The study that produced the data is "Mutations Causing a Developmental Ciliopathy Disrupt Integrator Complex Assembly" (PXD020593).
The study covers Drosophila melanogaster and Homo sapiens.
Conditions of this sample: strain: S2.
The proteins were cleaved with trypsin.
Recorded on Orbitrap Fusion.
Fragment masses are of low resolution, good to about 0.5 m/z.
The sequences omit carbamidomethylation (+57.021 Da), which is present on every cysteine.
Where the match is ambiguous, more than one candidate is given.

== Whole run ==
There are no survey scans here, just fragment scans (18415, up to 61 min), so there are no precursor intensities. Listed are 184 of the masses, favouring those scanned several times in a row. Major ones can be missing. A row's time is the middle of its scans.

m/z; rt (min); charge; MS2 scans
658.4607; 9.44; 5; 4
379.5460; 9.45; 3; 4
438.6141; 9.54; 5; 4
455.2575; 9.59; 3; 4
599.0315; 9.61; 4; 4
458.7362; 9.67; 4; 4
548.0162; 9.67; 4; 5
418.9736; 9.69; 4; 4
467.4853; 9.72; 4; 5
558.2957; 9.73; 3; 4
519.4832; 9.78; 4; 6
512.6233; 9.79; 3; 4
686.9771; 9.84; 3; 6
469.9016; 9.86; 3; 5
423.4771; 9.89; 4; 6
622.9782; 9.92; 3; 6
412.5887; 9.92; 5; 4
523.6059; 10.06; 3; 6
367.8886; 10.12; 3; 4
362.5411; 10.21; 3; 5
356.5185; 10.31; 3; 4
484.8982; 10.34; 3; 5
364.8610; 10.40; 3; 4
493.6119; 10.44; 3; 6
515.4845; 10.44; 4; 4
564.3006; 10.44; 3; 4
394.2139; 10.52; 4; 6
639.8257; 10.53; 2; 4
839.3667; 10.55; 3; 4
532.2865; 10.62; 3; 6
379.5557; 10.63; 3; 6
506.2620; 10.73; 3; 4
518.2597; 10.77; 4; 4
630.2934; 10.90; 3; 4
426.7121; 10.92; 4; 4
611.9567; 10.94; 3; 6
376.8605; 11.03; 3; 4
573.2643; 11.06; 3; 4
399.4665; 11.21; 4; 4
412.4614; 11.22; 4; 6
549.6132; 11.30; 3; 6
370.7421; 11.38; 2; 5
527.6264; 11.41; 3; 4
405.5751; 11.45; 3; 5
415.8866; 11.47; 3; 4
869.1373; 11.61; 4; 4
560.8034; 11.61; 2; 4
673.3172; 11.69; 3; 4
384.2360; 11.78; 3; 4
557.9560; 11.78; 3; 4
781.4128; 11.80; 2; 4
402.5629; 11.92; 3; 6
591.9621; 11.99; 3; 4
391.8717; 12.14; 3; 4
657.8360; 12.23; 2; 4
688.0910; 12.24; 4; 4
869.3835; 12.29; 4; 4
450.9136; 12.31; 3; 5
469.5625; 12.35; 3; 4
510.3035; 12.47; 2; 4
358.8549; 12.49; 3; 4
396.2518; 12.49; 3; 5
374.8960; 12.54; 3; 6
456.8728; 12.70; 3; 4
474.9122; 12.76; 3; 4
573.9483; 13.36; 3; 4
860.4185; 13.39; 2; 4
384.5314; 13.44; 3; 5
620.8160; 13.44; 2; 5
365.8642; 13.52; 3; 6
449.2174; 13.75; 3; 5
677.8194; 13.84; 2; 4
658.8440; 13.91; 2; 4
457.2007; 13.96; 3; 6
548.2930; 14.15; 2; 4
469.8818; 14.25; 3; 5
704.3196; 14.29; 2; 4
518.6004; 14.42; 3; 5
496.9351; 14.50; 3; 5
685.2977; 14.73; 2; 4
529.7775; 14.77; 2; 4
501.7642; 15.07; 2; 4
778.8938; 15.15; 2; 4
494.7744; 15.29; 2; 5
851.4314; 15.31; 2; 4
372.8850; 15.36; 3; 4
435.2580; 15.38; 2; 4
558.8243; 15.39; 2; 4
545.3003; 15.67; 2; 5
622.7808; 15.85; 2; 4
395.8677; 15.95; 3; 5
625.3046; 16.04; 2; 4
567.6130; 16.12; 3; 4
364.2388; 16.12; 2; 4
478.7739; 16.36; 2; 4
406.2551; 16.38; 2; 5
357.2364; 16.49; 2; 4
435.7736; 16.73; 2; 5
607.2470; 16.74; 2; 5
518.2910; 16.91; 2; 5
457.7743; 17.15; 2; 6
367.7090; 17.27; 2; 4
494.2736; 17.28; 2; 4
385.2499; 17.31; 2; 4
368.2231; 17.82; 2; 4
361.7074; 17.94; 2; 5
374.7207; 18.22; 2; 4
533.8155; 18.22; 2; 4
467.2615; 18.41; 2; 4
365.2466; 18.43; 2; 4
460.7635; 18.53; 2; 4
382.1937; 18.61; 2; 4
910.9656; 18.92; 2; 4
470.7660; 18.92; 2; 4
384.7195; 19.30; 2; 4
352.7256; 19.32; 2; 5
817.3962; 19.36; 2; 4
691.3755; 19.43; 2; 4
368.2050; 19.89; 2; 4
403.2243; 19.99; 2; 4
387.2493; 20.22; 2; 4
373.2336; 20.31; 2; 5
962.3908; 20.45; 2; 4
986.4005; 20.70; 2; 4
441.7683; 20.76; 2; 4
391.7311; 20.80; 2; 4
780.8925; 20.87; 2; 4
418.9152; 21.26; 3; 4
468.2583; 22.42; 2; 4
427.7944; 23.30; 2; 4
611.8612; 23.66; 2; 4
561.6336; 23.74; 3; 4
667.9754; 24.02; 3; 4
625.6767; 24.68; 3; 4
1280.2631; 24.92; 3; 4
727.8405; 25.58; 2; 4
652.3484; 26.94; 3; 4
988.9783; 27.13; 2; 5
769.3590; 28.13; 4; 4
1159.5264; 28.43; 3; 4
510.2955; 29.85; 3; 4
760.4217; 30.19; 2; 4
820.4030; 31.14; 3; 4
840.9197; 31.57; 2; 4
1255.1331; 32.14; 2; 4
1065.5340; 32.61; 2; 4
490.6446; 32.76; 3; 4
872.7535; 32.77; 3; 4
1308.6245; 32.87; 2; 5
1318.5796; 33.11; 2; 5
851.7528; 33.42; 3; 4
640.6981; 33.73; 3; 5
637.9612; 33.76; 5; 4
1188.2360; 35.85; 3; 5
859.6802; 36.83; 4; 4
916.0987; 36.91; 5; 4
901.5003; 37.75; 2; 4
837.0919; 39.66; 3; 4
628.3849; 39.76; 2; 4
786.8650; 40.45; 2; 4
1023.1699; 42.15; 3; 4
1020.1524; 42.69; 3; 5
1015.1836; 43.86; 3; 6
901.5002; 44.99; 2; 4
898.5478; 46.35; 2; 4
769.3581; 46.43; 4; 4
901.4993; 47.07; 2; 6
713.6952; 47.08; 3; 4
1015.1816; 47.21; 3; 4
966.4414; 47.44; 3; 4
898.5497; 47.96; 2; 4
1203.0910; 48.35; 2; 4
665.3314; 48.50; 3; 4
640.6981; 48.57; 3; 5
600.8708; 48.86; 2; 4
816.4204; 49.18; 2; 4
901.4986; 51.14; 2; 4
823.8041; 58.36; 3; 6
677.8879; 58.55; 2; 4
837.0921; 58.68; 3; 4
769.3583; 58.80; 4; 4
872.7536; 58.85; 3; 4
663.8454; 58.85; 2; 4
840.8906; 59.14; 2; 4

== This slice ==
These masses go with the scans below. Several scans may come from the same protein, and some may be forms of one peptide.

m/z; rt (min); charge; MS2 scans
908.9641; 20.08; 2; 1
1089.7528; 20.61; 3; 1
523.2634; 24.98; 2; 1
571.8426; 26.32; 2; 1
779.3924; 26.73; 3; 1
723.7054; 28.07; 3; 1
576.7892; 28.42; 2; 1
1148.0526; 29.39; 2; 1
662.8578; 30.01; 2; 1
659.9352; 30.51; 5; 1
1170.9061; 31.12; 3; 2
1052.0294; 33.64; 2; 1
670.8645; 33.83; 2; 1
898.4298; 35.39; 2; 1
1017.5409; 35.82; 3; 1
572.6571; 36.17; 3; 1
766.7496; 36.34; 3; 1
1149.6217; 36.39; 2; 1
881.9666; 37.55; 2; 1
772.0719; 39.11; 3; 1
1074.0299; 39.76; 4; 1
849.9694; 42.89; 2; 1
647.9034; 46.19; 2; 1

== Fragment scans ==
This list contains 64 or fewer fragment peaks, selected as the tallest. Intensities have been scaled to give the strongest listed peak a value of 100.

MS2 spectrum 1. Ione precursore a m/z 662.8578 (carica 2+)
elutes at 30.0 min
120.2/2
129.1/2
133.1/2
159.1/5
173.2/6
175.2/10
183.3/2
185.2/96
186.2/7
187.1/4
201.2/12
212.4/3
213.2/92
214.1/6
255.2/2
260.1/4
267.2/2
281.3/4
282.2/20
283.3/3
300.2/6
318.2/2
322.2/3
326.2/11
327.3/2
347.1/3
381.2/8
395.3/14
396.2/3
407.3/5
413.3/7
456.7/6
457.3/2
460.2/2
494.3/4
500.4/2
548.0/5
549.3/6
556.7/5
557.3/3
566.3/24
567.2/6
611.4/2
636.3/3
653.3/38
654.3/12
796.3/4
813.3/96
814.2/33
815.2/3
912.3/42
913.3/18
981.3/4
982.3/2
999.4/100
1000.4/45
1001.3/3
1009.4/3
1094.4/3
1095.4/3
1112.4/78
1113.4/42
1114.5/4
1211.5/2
Assignments:
ion	m/z
y1	175.2
y2	322.2
y4	566.3
y5	653.3
y6	813.3
y6(2+)	407.3
y7	912.3
y7(2+)	456.7
y8	999.4
y9	1112.4
y9(2+)	556.7
y10	1211.5
b2	213.2
b3	326.2
b4	413.3
y4-NH3	549.3
y5-NH3	636.3
y6-NH3	796.3
y8-H2O	981.3
y9-H2O	1094.4
b4-H2O	395.3
b5-H2O	494.3
a2	185.2
immonium F	120.2
y4 M+1	567.2
y6 M+1	814.2
y7 M+1	913.3
y8 M+1	1000.4
y9 M+1	1113.4
Peptide: LVLSVCSPFFR (confidence 0.99)

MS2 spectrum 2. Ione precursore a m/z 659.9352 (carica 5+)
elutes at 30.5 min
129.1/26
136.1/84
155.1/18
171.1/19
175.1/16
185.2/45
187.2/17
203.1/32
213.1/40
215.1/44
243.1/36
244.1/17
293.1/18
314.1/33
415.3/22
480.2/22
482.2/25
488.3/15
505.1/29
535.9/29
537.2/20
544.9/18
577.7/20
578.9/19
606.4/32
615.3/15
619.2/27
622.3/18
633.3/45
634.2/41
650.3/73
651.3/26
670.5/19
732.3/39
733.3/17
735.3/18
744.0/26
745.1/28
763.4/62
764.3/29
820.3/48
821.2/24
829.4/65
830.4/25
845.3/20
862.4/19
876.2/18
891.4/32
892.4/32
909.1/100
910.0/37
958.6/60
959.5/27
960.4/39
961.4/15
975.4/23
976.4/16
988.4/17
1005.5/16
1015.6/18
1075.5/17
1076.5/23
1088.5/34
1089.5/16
Assignments:
ion	m/z
y4	482.2
y5	619.2
y6	732.3
y7	829.4
y7(2+)	415.3
y9(2+)	537.2
y11(2+)	670.5
y12(2+)	744.0
y15(2+)	909.1
y15(3+)	606.4
y16(2+)	958.6
y21(3+)	845.3
b2	171.1
b7	650.3
b8	763.4
b10	975.4
b10(2+)	488.3
y1-H2O	129.1
a7	622.3
immonium Y	136.1
b7 M+1	651.3
y6 M+1	733.3
b8 M+1	764.3
y7 M+1	830.4
b10 M+1	976.4
Peptide: IGLGTHAIPDYEIVSENFHEMLPLHSFTK (confidence 0.99)

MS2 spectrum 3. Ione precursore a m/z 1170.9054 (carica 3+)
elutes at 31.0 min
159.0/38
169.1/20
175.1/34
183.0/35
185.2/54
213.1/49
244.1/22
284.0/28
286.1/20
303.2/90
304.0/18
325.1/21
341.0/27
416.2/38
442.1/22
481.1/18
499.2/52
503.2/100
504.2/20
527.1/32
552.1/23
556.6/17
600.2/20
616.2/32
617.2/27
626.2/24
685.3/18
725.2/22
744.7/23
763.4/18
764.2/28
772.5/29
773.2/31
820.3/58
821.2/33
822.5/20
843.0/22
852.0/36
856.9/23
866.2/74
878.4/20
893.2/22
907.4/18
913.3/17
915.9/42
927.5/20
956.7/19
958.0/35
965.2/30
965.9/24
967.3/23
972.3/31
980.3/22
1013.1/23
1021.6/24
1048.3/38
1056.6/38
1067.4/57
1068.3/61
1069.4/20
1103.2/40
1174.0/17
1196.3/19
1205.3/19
Assignments:
ion	m/z
y1	175.1
y3	303.2
y4	416.2
y5	503.2
y6	616.2
y7	763.4
y8	820.3
y9	980.3
y10	1067.4
y20(2+)	1048.3
b2	213.1
b19(2+)	972.3
b20(2+)	1021.6
y3-NH3	286.1
a2	185.2
immonium W	159.0
y5 M+1	504.2
y8 M+1	821.2
Peptide: IVPINAGHGNNLDTPADGWVVSSESCGFLSIGAR (confidence 0.90)

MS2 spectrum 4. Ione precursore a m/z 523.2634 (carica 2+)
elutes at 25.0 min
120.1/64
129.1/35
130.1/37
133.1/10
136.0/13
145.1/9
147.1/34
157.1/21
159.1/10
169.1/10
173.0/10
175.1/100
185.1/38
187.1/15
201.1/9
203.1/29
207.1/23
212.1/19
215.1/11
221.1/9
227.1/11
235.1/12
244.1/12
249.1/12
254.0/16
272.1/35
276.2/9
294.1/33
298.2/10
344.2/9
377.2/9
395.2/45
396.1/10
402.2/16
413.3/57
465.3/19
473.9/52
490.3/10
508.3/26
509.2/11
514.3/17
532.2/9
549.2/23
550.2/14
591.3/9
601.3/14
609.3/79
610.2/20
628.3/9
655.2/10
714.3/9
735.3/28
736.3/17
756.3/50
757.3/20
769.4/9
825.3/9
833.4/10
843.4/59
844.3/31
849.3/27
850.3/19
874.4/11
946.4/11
Assignments:
ion	m/z
y1	147.1
y2	294.1
y3	395.2
y4	508.3
y5	609.3
y6	756.3
y7	843.4
b2	203.1
y1-H2O	129.1
y1-NH3	130.1
y2-H2O	276.2
y3-H2O	377.2
y4-H2O	490.3
b3-H2O	272.1
a2	175.1
precursor-H2O(2+)	514.3
immonium F	120.1
y3 M+1	396.1
y4 M+1	509.2
y5 M+1	610.2
y6 M+1	757.3
y7 M+1	844.3
Peptide: DSSFTLTFK (confidence 0.99)

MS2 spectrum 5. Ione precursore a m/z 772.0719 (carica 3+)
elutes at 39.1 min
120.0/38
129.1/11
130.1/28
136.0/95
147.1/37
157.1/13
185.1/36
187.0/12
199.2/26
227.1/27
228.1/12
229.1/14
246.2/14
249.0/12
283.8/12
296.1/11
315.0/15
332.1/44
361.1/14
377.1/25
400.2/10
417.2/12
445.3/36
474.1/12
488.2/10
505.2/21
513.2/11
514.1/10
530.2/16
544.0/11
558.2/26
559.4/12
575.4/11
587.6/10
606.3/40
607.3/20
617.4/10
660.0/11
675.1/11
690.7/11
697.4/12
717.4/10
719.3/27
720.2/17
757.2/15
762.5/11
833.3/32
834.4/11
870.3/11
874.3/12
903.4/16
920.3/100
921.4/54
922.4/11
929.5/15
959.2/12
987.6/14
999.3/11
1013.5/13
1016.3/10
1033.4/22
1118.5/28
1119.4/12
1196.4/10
Assignments:
ion	m/z
y1	147.1
y2	246.2
y3	377.1
y4	505.2
y5	606.3
y6	719.3
y7	833.3
y8	920.3
y9	1033.4
y10	1196.4
b2	185.1
b3	332.1
b4	445.3
b5	558.2
b8	874.3
b10	1118.5
y1-H2O	129.1
y1-NH3	130.1
y2-NH3	229.1
y4-NH3	488.2
y8-NH3	903.4
a2	157.1
y7(2+) or a4	417.2
immonium F	120.0
immonium Y	136.0
y5 M+1	607.3
y7 M+1	834.4
y8 M+1	921.4
b10 M+1	1119.4
Peptide: LAFLLSQTDEYISNLTQMVK (confidence 0.99)

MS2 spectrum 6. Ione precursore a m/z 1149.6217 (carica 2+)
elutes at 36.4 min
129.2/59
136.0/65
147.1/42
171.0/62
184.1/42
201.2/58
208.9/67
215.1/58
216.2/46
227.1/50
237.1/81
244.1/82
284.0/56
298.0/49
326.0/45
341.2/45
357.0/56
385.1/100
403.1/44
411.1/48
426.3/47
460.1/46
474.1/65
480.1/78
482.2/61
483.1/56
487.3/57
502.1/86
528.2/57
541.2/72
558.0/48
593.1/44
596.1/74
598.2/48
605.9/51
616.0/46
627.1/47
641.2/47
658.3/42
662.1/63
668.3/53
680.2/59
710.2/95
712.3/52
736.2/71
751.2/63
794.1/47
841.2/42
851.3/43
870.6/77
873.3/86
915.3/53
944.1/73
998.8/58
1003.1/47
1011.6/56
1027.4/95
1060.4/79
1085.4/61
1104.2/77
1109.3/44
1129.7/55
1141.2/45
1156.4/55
Assignments:
ion	m/z
y1	147.1
y4	487.3
y10	1085.4
y19(2+)	1003.1
b2	237.1
b5	480.1
b7	680.2
b8	751.2
b10	1027.4
a2	208.9
immonium Y	136.0
Peptide: HVGADSLAYLSVEGLVEAVQLK (confidence 0.98)

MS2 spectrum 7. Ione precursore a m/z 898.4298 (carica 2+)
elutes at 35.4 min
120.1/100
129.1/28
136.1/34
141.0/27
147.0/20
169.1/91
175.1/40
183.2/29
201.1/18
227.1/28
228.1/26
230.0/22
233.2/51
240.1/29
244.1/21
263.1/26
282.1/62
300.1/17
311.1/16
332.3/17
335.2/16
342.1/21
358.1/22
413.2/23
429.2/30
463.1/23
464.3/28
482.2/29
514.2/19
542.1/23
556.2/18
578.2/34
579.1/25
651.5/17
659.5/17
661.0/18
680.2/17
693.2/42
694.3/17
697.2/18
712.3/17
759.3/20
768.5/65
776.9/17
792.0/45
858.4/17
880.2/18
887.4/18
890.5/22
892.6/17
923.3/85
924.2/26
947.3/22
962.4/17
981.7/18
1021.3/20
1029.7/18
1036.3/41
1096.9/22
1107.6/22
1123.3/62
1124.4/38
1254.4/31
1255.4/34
Assignments:
ion	m/z
y1	175.1
y2	335.2
y3	463.1
y4	578.2
y5	693.2
y6	792.0
y7	923.3
y8	1036.3
y9	1123.3
y10	1254.4
y13(2+)	768.5
b3	358.1
b4	429.2
b5	542.1
a2	233.2
a5	514.2
y5 M+1	694.3
y7 M+1	924.2
y9 M+1	1124.4
Peptide: FLPALMSLMVDDQCR (confidence 0.99)

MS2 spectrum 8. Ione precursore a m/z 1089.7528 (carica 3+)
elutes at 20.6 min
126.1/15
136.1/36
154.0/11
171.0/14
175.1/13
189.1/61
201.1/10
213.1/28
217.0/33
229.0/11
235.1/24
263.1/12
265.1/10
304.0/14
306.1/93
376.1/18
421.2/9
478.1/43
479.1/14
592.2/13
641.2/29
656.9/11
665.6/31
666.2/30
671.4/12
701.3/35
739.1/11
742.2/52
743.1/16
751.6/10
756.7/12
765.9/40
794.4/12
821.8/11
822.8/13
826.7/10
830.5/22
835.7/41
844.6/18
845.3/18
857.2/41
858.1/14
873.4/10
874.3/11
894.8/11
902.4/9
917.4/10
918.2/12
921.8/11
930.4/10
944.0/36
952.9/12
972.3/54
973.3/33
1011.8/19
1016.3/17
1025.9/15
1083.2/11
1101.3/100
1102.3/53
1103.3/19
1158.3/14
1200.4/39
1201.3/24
Assignments:
ion	m/z
y1	175.1
y2	306.1
y3	421.2
y4	478.1
y5	641.2
y6	742.2
y7	857.2
y8	972.3
y9	1101.3
y10	1200.4
b2	217.0
b5	592.2
b18(2+)	902.4
b19(2+)	952.9
a2	189.1
immonium Y	136.1
y4 M+1	479.1
y6 M+1	743.1
y7 M+1	858.1
y8 M+1	973.3
y9 M+1	1102.3
y10 M+1	1201.3
Peptide: SEPDYSEDHGDAAGDAEGTYVEDDTYGDMR (confidence 0.99)

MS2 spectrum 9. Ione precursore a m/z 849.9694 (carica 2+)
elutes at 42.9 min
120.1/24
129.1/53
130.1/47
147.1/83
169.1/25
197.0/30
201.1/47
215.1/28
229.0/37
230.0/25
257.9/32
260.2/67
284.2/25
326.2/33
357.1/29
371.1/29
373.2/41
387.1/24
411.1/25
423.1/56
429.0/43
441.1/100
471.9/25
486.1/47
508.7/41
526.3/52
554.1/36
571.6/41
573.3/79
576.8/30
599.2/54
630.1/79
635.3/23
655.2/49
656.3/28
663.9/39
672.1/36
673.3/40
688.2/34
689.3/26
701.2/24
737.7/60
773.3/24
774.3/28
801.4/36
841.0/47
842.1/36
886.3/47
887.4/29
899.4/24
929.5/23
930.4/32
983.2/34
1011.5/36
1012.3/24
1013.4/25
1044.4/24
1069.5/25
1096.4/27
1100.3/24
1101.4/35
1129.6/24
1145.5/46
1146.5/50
Assignments:
ion	m/z
y1	147.1
y2	260.2
y3	373.2
y5	688.2
y6	801.4
y7	929.5
y8	1044.4
y9	1145.5
y9(2+)	573.3
y10(2+)	630.1
b3	326.2
b4	441.1
b5	554.1
b6	655.2
b9	1011.5
b4-H2O	423.1
a2	197.0
precursor-H2O(2+)	841.0
b9 M+1	1012.3
Peptide: [-17.0265]-QLTDLTDKLWELLK (confidence 0.99)

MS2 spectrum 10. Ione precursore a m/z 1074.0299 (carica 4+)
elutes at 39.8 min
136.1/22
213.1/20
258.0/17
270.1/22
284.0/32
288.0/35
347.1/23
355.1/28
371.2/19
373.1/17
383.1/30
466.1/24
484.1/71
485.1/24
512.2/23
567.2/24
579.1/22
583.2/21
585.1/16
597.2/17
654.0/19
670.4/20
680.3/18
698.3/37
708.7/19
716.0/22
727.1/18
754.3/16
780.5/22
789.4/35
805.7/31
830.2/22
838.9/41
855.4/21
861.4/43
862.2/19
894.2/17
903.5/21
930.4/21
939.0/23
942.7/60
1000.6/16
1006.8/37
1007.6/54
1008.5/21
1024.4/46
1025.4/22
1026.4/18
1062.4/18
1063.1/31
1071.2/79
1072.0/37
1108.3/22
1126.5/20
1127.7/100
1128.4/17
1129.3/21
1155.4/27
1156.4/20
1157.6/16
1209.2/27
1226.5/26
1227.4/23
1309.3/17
Assignments:
ion	m/z
y3	347.1
y4	484.1
y5	597.2
y6	698.3
y7	861.4
y8	1024.4
y9	1155.4
y10	1226.5
y11(2+)	670.4
y12(2+)	727.1
y15(2+)	855.4
y17(2+)	942.7
y19(2+)	1071.2
y20(2+)	1127.7
y21(2+)	1209.2
y23(2+)	1309.3
y27(3+)	1000.6
b3	288.0
b11	1126.5
b16(2+)	789.4
b17(2+)	838.9
b18(2+)	903.5
b19(2+)	939.0
y6-H2O	680.3
b3-H2O	270.1
b4-H2O	383.1
b6-H2O	585.1
a4	373.1
immonium Y	136.1
y4 M+1	485.1
y8 M+1	1025.4
y9 M+1	1156.4
y10 M+1	1227.4
Peptide: ESALTTIEHSGPAPDAVEAYIQESSVASILAMYYTLHTAR (confidence 0.99)

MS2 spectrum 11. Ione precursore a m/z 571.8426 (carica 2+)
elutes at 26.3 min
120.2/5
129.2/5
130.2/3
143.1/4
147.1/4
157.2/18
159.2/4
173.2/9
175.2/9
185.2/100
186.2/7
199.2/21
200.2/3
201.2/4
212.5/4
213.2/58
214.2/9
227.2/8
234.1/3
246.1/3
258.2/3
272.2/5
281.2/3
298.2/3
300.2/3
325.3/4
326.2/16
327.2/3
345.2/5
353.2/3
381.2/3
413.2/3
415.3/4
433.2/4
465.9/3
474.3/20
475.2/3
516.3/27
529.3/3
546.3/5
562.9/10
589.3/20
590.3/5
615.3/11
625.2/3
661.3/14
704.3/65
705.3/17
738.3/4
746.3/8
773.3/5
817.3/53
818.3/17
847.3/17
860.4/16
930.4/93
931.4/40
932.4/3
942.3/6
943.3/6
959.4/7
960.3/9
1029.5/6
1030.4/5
Assignments:
ion	m/z
y1	175.2
y4	474.3
y5	589.3
y6	704.3
y7	817.3
y8	930.4
y9	1029.5
b2	213.2
b3	326.2
y1-H2O	157.2
b7-H2O	738.3
a2	185.2
a3	298.2
precursor-H2O(2+)	562.9
y4 M+1	475.2
y5 M+1	590.3
y6 M+1	705.3
y7 M+1	818.3
y8 M+1	931.4
Peptide: LVLIDDSIVR (confidence 0.99)

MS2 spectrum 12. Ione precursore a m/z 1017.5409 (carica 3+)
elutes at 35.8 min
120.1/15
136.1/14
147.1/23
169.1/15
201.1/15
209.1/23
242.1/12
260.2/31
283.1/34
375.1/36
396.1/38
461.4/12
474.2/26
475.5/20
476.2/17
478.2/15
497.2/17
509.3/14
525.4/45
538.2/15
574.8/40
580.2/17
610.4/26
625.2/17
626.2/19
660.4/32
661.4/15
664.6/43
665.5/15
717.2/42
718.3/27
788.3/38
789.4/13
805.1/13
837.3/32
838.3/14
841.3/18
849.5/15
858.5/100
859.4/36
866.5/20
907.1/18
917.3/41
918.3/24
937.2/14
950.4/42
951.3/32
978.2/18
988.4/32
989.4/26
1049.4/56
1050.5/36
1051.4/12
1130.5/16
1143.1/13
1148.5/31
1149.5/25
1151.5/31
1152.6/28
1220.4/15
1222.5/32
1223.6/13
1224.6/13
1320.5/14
Assignments:
ion	m/z
y1	147.1
y2	260.2
y3	375.1
y4	474.2
y6	660.4
y7	717.2
y8	788.3
y9	917.3
y10	988.4
y11	1151.5
y12	1222.5
b2	209.1
b5	538.2
b6	625.2
b8	837.3
b10	1049.4
b10(2+)	525.4
b11	1148.5
b11(2+)	574.8
b12(2+)	610.4
b13	1320.5
b17(2+)	858.5
y2-H2O	242.1
b11-H2O	1130.5
b17-H2O(2+)	849.5
b19(2+) or b9	950.4
immonium Y	136.1
y6 M+1	661.4
y8 M+1	789.4
b8 M+1	838.3
y9 M+1	918.3
b10 M+1	1050.5
b11 M+1	1149.5
y12 M+1	1223.6
Peptide: HALSESPDIVVATPANLLAYAEAGSVVDLK (confidence 0.99)

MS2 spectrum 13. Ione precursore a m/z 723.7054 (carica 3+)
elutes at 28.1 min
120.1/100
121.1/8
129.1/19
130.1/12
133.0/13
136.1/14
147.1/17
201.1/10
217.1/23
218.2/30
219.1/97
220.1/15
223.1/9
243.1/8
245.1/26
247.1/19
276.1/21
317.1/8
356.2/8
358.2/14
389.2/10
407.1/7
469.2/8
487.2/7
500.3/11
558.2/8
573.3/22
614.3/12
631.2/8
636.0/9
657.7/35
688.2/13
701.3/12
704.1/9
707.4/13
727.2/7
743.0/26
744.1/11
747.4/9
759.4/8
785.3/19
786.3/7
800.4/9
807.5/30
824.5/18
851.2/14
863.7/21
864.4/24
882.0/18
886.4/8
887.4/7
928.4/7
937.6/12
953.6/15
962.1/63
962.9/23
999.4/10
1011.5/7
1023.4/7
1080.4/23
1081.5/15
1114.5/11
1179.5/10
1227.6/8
Assignments:
ion	m/z
y1	147.1
y2	218.2
y3	317.1
y6	688.2
y7	785.3
y8	886.4
y9	1023.4
y10	1080.4
y11	1179.5
y13(2+)	704.1
y15(2+)	824.5
y16(2+)	882.0
y17(2+)	962.1
y18(2+)	1011.5
b2	247.1
b3	407.1
y1-H2O	129.1
y2-NH3	201.1
b3-H2O	389.2
a2	219.1
immonium F	120.1
y7 M+1	786.3
y10 M+1	1081.5
Peptide: FVCDLQNLVGHTPEELVAK (confidence 0.99)

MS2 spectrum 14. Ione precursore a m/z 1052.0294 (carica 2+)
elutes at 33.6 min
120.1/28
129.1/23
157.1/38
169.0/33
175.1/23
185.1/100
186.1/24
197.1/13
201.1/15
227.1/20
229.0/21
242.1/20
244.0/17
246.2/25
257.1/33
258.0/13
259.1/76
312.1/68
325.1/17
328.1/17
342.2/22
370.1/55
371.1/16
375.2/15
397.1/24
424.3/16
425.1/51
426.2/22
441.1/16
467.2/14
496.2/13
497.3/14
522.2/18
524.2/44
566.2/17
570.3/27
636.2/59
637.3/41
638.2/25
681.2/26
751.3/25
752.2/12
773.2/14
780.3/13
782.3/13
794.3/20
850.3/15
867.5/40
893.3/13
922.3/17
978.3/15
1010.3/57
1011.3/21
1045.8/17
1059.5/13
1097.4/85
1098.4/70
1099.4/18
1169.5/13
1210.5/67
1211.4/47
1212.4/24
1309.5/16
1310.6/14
Assignments:
ion	m/z
y1	175.1
y2	246.2
y3	375.2
y4	522.2
y5	636.2
y6	751.3
y7	850.3
y8	1010.3
y9	1097.4
y10	1210.5
y11	1309.5
y15(2+)	867.5
b2	185.1
b3	242.1
b4	370.1
b5	467.2
b6	566.2
b7	681.2
b8	794.3
b9	893.3
y2-NH3	229.0
a4	342.2
a2 or y1-H2O	157.1
immonium F	120.1
b4 M+1	371.1
y6 M+1	752.2
y8 M+1	1011.3
y9 M+1	1098.4
y10 M+1	1211.4
y11 M+1	1310.6
Peptide: IAGQPVDLVLSCVDNFEAR (confidence 0.99)

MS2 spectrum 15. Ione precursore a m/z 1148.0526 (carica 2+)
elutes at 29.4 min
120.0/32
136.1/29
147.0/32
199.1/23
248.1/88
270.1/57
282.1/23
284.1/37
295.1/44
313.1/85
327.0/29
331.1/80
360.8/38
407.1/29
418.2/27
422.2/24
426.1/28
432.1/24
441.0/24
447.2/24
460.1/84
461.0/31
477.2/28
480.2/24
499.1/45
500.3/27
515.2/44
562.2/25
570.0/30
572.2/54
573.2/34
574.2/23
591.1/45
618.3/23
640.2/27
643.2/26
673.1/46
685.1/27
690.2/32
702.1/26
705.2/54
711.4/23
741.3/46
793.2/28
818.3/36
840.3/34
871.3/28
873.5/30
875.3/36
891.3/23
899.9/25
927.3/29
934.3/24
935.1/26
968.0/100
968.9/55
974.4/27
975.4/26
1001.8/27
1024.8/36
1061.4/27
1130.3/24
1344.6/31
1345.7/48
Assignments:
ion	m/z
y1	147.0
y3	331.1
y4	418.2
y6	618.3
y7	705.2
y8	818.3
y10	974.4
y11	1061.4
y14	1344.6
y19(2+)	968.0
y20(2+)	1024.8
b2	248.1
b3	360.8
b6	673.1
b8-NH3	934.3
immonium F	120.0
Peptide: SCLPSQFMPGESGVISSLSPSK (confidence 0.99)

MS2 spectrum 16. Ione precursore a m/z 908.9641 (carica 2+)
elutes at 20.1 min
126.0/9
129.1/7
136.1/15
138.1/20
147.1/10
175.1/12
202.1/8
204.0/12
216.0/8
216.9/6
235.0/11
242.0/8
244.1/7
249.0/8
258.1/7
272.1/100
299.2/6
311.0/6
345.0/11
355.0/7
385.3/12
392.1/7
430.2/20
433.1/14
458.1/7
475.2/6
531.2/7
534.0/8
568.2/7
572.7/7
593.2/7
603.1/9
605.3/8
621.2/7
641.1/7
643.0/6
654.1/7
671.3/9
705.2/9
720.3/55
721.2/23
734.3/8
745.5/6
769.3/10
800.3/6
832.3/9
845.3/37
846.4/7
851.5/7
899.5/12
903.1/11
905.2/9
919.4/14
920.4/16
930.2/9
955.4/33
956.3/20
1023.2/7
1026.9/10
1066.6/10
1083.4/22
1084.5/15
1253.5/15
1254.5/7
Assignments:
ion	m/z
y1	175.1
y2	272.1
y3	385.3
y5	641.1
y6	769.3
y8	955.4
y9	1083.4
y11	1253.5
b3	392.1
b6	621.2
b7	734.3
b9	919.4
b4-H2O	475.2
b6-H2O	603.1
b8-NH3	845.3
a2	249.0
a6	593.2
immonium Y	136.1
b8-NH3 M+1	846.4
y8 M+1	956.3
y9 M+1	1084.5
y11 M+1	1254.5
Peptide: IYDTAGLQGEQQQLPR (confidence 0.99)

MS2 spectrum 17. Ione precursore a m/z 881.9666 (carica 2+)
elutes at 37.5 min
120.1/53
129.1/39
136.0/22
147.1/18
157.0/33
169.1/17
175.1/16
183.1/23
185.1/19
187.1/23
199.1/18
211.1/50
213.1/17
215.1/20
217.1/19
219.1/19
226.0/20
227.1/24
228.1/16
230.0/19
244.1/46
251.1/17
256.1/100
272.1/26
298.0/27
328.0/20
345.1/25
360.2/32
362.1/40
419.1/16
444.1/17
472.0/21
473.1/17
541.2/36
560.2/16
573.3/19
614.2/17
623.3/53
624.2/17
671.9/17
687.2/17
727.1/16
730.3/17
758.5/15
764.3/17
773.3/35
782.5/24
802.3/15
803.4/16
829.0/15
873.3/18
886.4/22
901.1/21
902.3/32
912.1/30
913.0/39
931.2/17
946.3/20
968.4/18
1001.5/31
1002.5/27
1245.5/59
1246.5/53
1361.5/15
Assignments:
ion	m/z
y1	147.1
y2	244.1
y3	345.1
y5	573.3
y7	773.3
y8	886.4
y9	1001.5
y11	1245.5
y11(2+)	623.3
b2	157.0
b3	256.1
y2-H2O	226.0
y2-NH3	227.1
y12-H2O(2+)	671.9
a2	129.1
y4 or y8(2+)	444.1
immonium F	120.1
y11 M+1	1246.5
Peptide: GVVFDPFDLSLEVTPK (confidence 0.99)

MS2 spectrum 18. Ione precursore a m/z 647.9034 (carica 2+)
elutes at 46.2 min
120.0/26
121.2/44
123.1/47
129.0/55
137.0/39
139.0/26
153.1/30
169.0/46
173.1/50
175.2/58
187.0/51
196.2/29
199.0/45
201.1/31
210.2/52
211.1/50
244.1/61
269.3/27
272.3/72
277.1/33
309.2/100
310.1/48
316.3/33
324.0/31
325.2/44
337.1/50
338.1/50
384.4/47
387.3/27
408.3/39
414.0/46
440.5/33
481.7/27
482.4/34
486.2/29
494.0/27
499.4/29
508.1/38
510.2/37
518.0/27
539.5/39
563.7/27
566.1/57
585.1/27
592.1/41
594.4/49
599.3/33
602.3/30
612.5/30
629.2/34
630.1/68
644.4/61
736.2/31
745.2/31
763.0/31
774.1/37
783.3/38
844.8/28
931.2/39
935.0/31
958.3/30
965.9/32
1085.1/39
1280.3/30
Assignments: none
Peptide: no confident match

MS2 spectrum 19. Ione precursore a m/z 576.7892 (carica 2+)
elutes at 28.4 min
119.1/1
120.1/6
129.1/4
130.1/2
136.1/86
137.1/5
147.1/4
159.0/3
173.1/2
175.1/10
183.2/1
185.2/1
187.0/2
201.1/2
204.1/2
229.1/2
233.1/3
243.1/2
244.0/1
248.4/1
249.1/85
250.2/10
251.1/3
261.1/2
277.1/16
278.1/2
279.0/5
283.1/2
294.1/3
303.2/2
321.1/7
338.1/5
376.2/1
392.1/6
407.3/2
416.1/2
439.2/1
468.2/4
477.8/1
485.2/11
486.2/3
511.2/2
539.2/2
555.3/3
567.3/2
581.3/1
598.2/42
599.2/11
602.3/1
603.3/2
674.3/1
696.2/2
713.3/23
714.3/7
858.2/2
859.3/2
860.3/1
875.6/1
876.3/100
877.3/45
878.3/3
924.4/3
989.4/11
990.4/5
Assignments:
ion	m/z
y1	175.1
y2	338.1
y3	485.2
y4	598.2
y5	713.3
y6	876.3
y7	989.4
b2	277.1
y2-NH3	321.1
y3-NH3	468.2
y5-NH3	696.2
y6-NH3	859.3
a2	249.1
immonium F	120.1
y3 M+1	486.2
y4 M+1	599.2
y5 M+1	714.3
y6 M+1	877.3
y7 M+1	990.4
Peptide: YIYDLFYR (confidence 0.99)

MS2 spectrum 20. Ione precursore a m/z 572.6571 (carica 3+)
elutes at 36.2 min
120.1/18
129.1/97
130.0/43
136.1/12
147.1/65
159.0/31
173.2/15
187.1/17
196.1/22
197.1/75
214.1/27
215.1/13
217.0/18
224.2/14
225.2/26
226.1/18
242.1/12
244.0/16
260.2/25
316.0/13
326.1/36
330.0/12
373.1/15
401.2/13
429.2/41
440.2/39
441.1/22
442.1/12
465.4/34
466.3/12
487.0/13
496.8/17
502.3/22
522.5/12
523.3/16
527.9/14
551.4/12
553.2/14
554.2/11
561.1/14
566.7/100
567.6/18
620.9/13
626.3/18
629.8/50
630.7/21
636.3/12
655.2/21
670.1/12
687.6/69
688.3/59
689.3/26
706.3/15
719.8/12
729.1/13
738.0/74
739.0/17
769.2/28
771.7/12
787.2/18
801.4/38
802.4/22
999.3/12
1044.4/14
Against scan 9, the neutral mass is about 17.03 Da heavier. Shared peaks include that scan's y1, y2, y3, y5, y6 and y10(2+).
Assignments:
ion	m/z
y1	147.1
y2	260.2
y3	373.1
y3(2+)	187.1
y4	502.3
y5	688.3
y6	801.4
y6(2+)	401.2
y7(2+)	465.4
y8(2+)	523.3
y10(2+)	629.8
y11(2+)	687.6
y12(2+)	738.0
b2	242.1
y1-H2O	129.1
b3-NH3	326.1
b4-H2O	440.2
b5-H2O	553.2
a2	214.1
b12(2+) or y12-H2O(2+)	729.1
precursor-H2O(3+)	566.7
immonium W	159.0
y5 M+1	689.3
y6 M+1	802.4
Peptide: QLTDLTDKLWELLK (confidence 0.99)

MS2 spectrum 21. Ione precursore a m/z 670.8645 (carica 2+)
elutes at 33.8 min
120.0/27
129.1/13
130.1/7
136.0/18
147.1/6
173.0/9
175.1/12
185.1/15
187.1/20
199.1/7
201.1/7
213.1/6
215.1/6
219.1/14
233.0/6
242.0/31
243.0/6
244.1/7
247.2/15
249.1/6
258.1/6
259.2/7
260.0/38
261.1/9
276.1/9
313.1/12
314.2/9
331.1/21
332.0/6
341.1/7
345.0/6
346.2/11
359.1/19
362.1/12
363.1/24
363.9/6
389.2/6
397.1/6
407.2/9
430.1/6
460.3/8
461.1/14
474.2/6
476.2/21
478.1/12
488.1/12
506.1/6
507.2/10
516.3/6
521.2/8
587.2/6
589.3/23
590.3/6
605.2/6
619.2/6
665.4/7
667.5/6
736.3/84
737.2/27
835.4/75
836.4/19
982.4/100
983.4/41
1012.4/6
Assignments:
ion	m/z
y1	175.1
y2	276.1
y3	363.1
y4	476.2
y5	589.3
y6	736.3
y7	835.4
y8	982.4
b3	260.0
b4	359.1
b5	506.1
b6	605.2
y2-H2O	258.1
y3-H2O	345.0
y3-NH3	346.2
b3-H2O	242.0
b4-H2O	341.1
b5-H2O	488.1
b6-H2O	587.2
a4	331.1
a5	478.1
immonium F	120.0
y5 M+1	590.3
y6 M+1	737.2
y7 M+1	836.4
y8 M+1	983.4
Peptide: GSDVFVFLLSTR (confidence 0.99)

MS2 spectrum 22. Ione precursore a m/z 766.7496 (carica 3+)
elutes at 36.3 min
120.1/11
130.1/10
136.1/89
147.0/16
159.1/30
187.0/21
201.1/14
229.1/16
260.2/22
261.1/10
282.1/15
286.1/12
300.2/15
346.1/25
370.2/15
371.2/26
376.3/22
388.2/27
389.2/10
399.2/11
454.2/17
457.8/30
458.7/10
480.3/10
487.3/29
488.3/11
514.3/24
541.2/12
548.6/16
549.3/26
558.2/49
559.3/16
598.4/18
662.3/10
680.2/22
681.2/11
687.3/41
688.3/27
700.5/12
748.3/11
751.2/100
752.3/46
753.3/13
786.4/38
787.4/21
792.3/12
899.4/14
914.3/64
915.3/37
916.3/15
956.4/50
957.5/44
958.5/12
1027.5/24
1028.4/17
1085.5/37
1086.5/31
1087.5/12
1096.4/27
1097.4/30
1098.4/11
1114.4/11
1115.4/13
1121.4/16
The same neutral mass as scan 6, in a different charge state and at about the same time. The peaks in common include that scan's b5, b7, b8, b10, y1, y4 and y10.
Assignments:
ion	m/z
y1	147.0
y2	260.2
y3	388.2
y4	487.3
y5	558.2
y6	687.3
y7	786.4
y8	899.4
y9	956.4
y10	1085.5
b5	480.3
b7	680.2
b8	751.2
b8(2+)	376.3
b9	914.3
b9(2+)	457.8
b10	1027.5
b10(2+)	514.3
b11	1114.4
b14(2+)	700.5
y5-NH3	541.2
b11-H2O	1096.4
b12-H2O(2+)	598.4
immonium Y	136.1
y3 M+1	389.2
y4 M+1	488.3
y5 M+1	559.3
b7 M+1	681.2
b8 M+1	752.3
y7 M+1	787.4
b9 M+1	915.3
b10 M+1	1028.4
y10 M+1	1086.5
Peptide: HVGADSLAYLSVEGLVEAVQLK (confidence 0.99)

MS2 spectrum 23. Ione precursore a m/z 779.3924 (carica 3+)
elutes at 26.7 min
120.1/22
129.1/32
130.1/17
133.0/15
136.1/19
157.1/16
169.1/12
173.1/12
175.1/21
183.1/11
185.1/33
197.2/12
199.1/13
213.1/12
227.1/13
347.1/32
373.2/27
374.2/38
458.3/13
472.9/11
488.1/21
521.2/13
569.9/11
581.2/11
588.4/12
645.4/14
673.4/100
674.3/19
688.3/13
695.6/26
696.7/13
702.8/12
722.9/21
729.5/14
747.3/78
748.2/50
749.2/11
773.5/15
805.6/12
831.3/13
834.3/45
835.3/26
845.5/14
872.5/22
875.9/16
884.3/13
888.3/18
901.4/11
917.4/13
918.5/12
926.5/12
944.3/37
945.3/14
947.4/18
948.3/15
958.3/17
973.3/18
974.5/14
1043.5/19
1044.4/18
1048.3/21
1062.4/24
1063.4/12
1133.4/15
Assignments:
ion	m/z
y1	175.1
y4	521.2
y6	747.3
y7	834.3
y8	947.4
y9	1062.4
y10	1133.4
b2	197.2
b4	488.1
b7	831.3
b8(2+)	472.9
b9	1043.5
b12(2+)	695.6
a2	169.1
y3 or y6(2+)	374.2
precursor-H2O(3+)	773.5
immonium F	120.1
immonium Y	136.1
y7 M+1	835.3
y9 M+1	1063.4
Peptide: VPYKDVELVCADLSPEFAQR (confidence 0.99)

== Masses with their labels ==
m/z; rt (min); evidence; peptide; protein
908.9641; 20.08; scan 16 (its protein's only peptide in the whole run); IYDTAGLQGEQQQLPR; kappaB-Ras (rests on one peptide)
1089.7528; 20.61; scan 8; SEPDYSEDHGDAAGDAEGTYVEDDTYGDMR; mod(mdg4)
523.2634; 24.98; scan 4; DSSFTLTFK; Srp14-RB
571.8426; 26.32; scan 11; LVLIDDSIVR; Prat
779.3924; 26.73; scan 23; VPYKDVELVCADLSPEFAQR; LD10780p (Q5U0X8)
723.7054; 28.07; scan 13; FVCDLQNLVGHTPEELVAK; pnt
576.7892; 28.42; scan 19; YIYDLFYR; l(1)10Bb
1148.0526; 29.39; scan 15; SCLPSQFMPGESGVISSLSPSK; mod(mdg4)
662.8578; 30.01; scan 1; LVLSVCSPFFR; mod(mdg4)
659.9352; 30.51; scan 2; IGLGTHAIPDYEIVSENFHEMLPLHSFTK; mip130
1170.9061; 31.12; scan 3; IVPINAGHGNNLDTPADGWVVSSESCGFLSIGAR; Prat
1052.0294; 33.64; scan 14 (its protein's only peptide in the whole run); IAGQPVDLVLSCVDNFEAR; Uba5 (rests on one peptide)
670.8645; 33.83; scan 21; GSDVFVFLLSTR; brm
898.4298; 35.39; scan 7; FLPALMSLMVDDQCR; NELF-B
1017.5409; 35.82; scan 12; HALSESPDIVVATPANLLAYAEAGSVVDLK; Ddx56
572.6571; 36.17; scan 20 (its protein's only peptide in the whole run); QLTDLTDKLWELLK; Zwilch (rests on one peptide)
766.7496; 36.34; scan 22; HVGADSLAYLSVEGLVEAVQLK; Prat
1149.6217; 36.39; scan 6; HVGADSLAYLSVEGLVEAVQLK; Prat
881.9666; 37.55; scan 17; GVVFDPFDLSLEVTPK; LD10780p (Q5U0X8)
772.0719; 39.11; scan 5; LAFLLSQTDEYISNLTQMVK; brm
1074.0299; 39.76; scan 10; ESALTTIEHSGPAPDAVEAYIQESSVASILAMYYTLHTAR; NELF-B
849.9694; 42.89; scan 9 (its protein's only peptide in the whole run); [-17.0265]-QLTDLTDKLWELLK; Zwilch (rests on one peptide)
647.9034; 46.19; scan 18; unknown; -

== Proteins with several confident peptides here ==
- Scans 1, 8 and 15: 3 peptides of Modifier of mdg4 (mod(mdg4), Q86B87). These scans cover residues 48-58, 314-343 and 520-541 of its 610 residues.
- Scans 3, 6, 11 and 22: 3 peptides of Amidophosphoribosyltransferase (Prat, Q27601). These scans cover residues 253-286, 426-435 and 492-513 of its 546 residues.
- Scans 5 and 21: 2 peptides of ATP-dependent helicase brm (brm, P25439). These scans cover residues 591-610 and 1164-1175 of its 1638 residues.
- Scans 7 and 10: 2 peptides of Negative elongation factor B (NELF-B, Q9Y113). These scans cover residues 381-395 and 407-446 of its 594 residues.
- Scans 17 and 23: 2 peptides of LD10780p (Dmel\CG12325, Q5U0X8). These scans cover residues 756-771 and 805-824 of its 949 residues.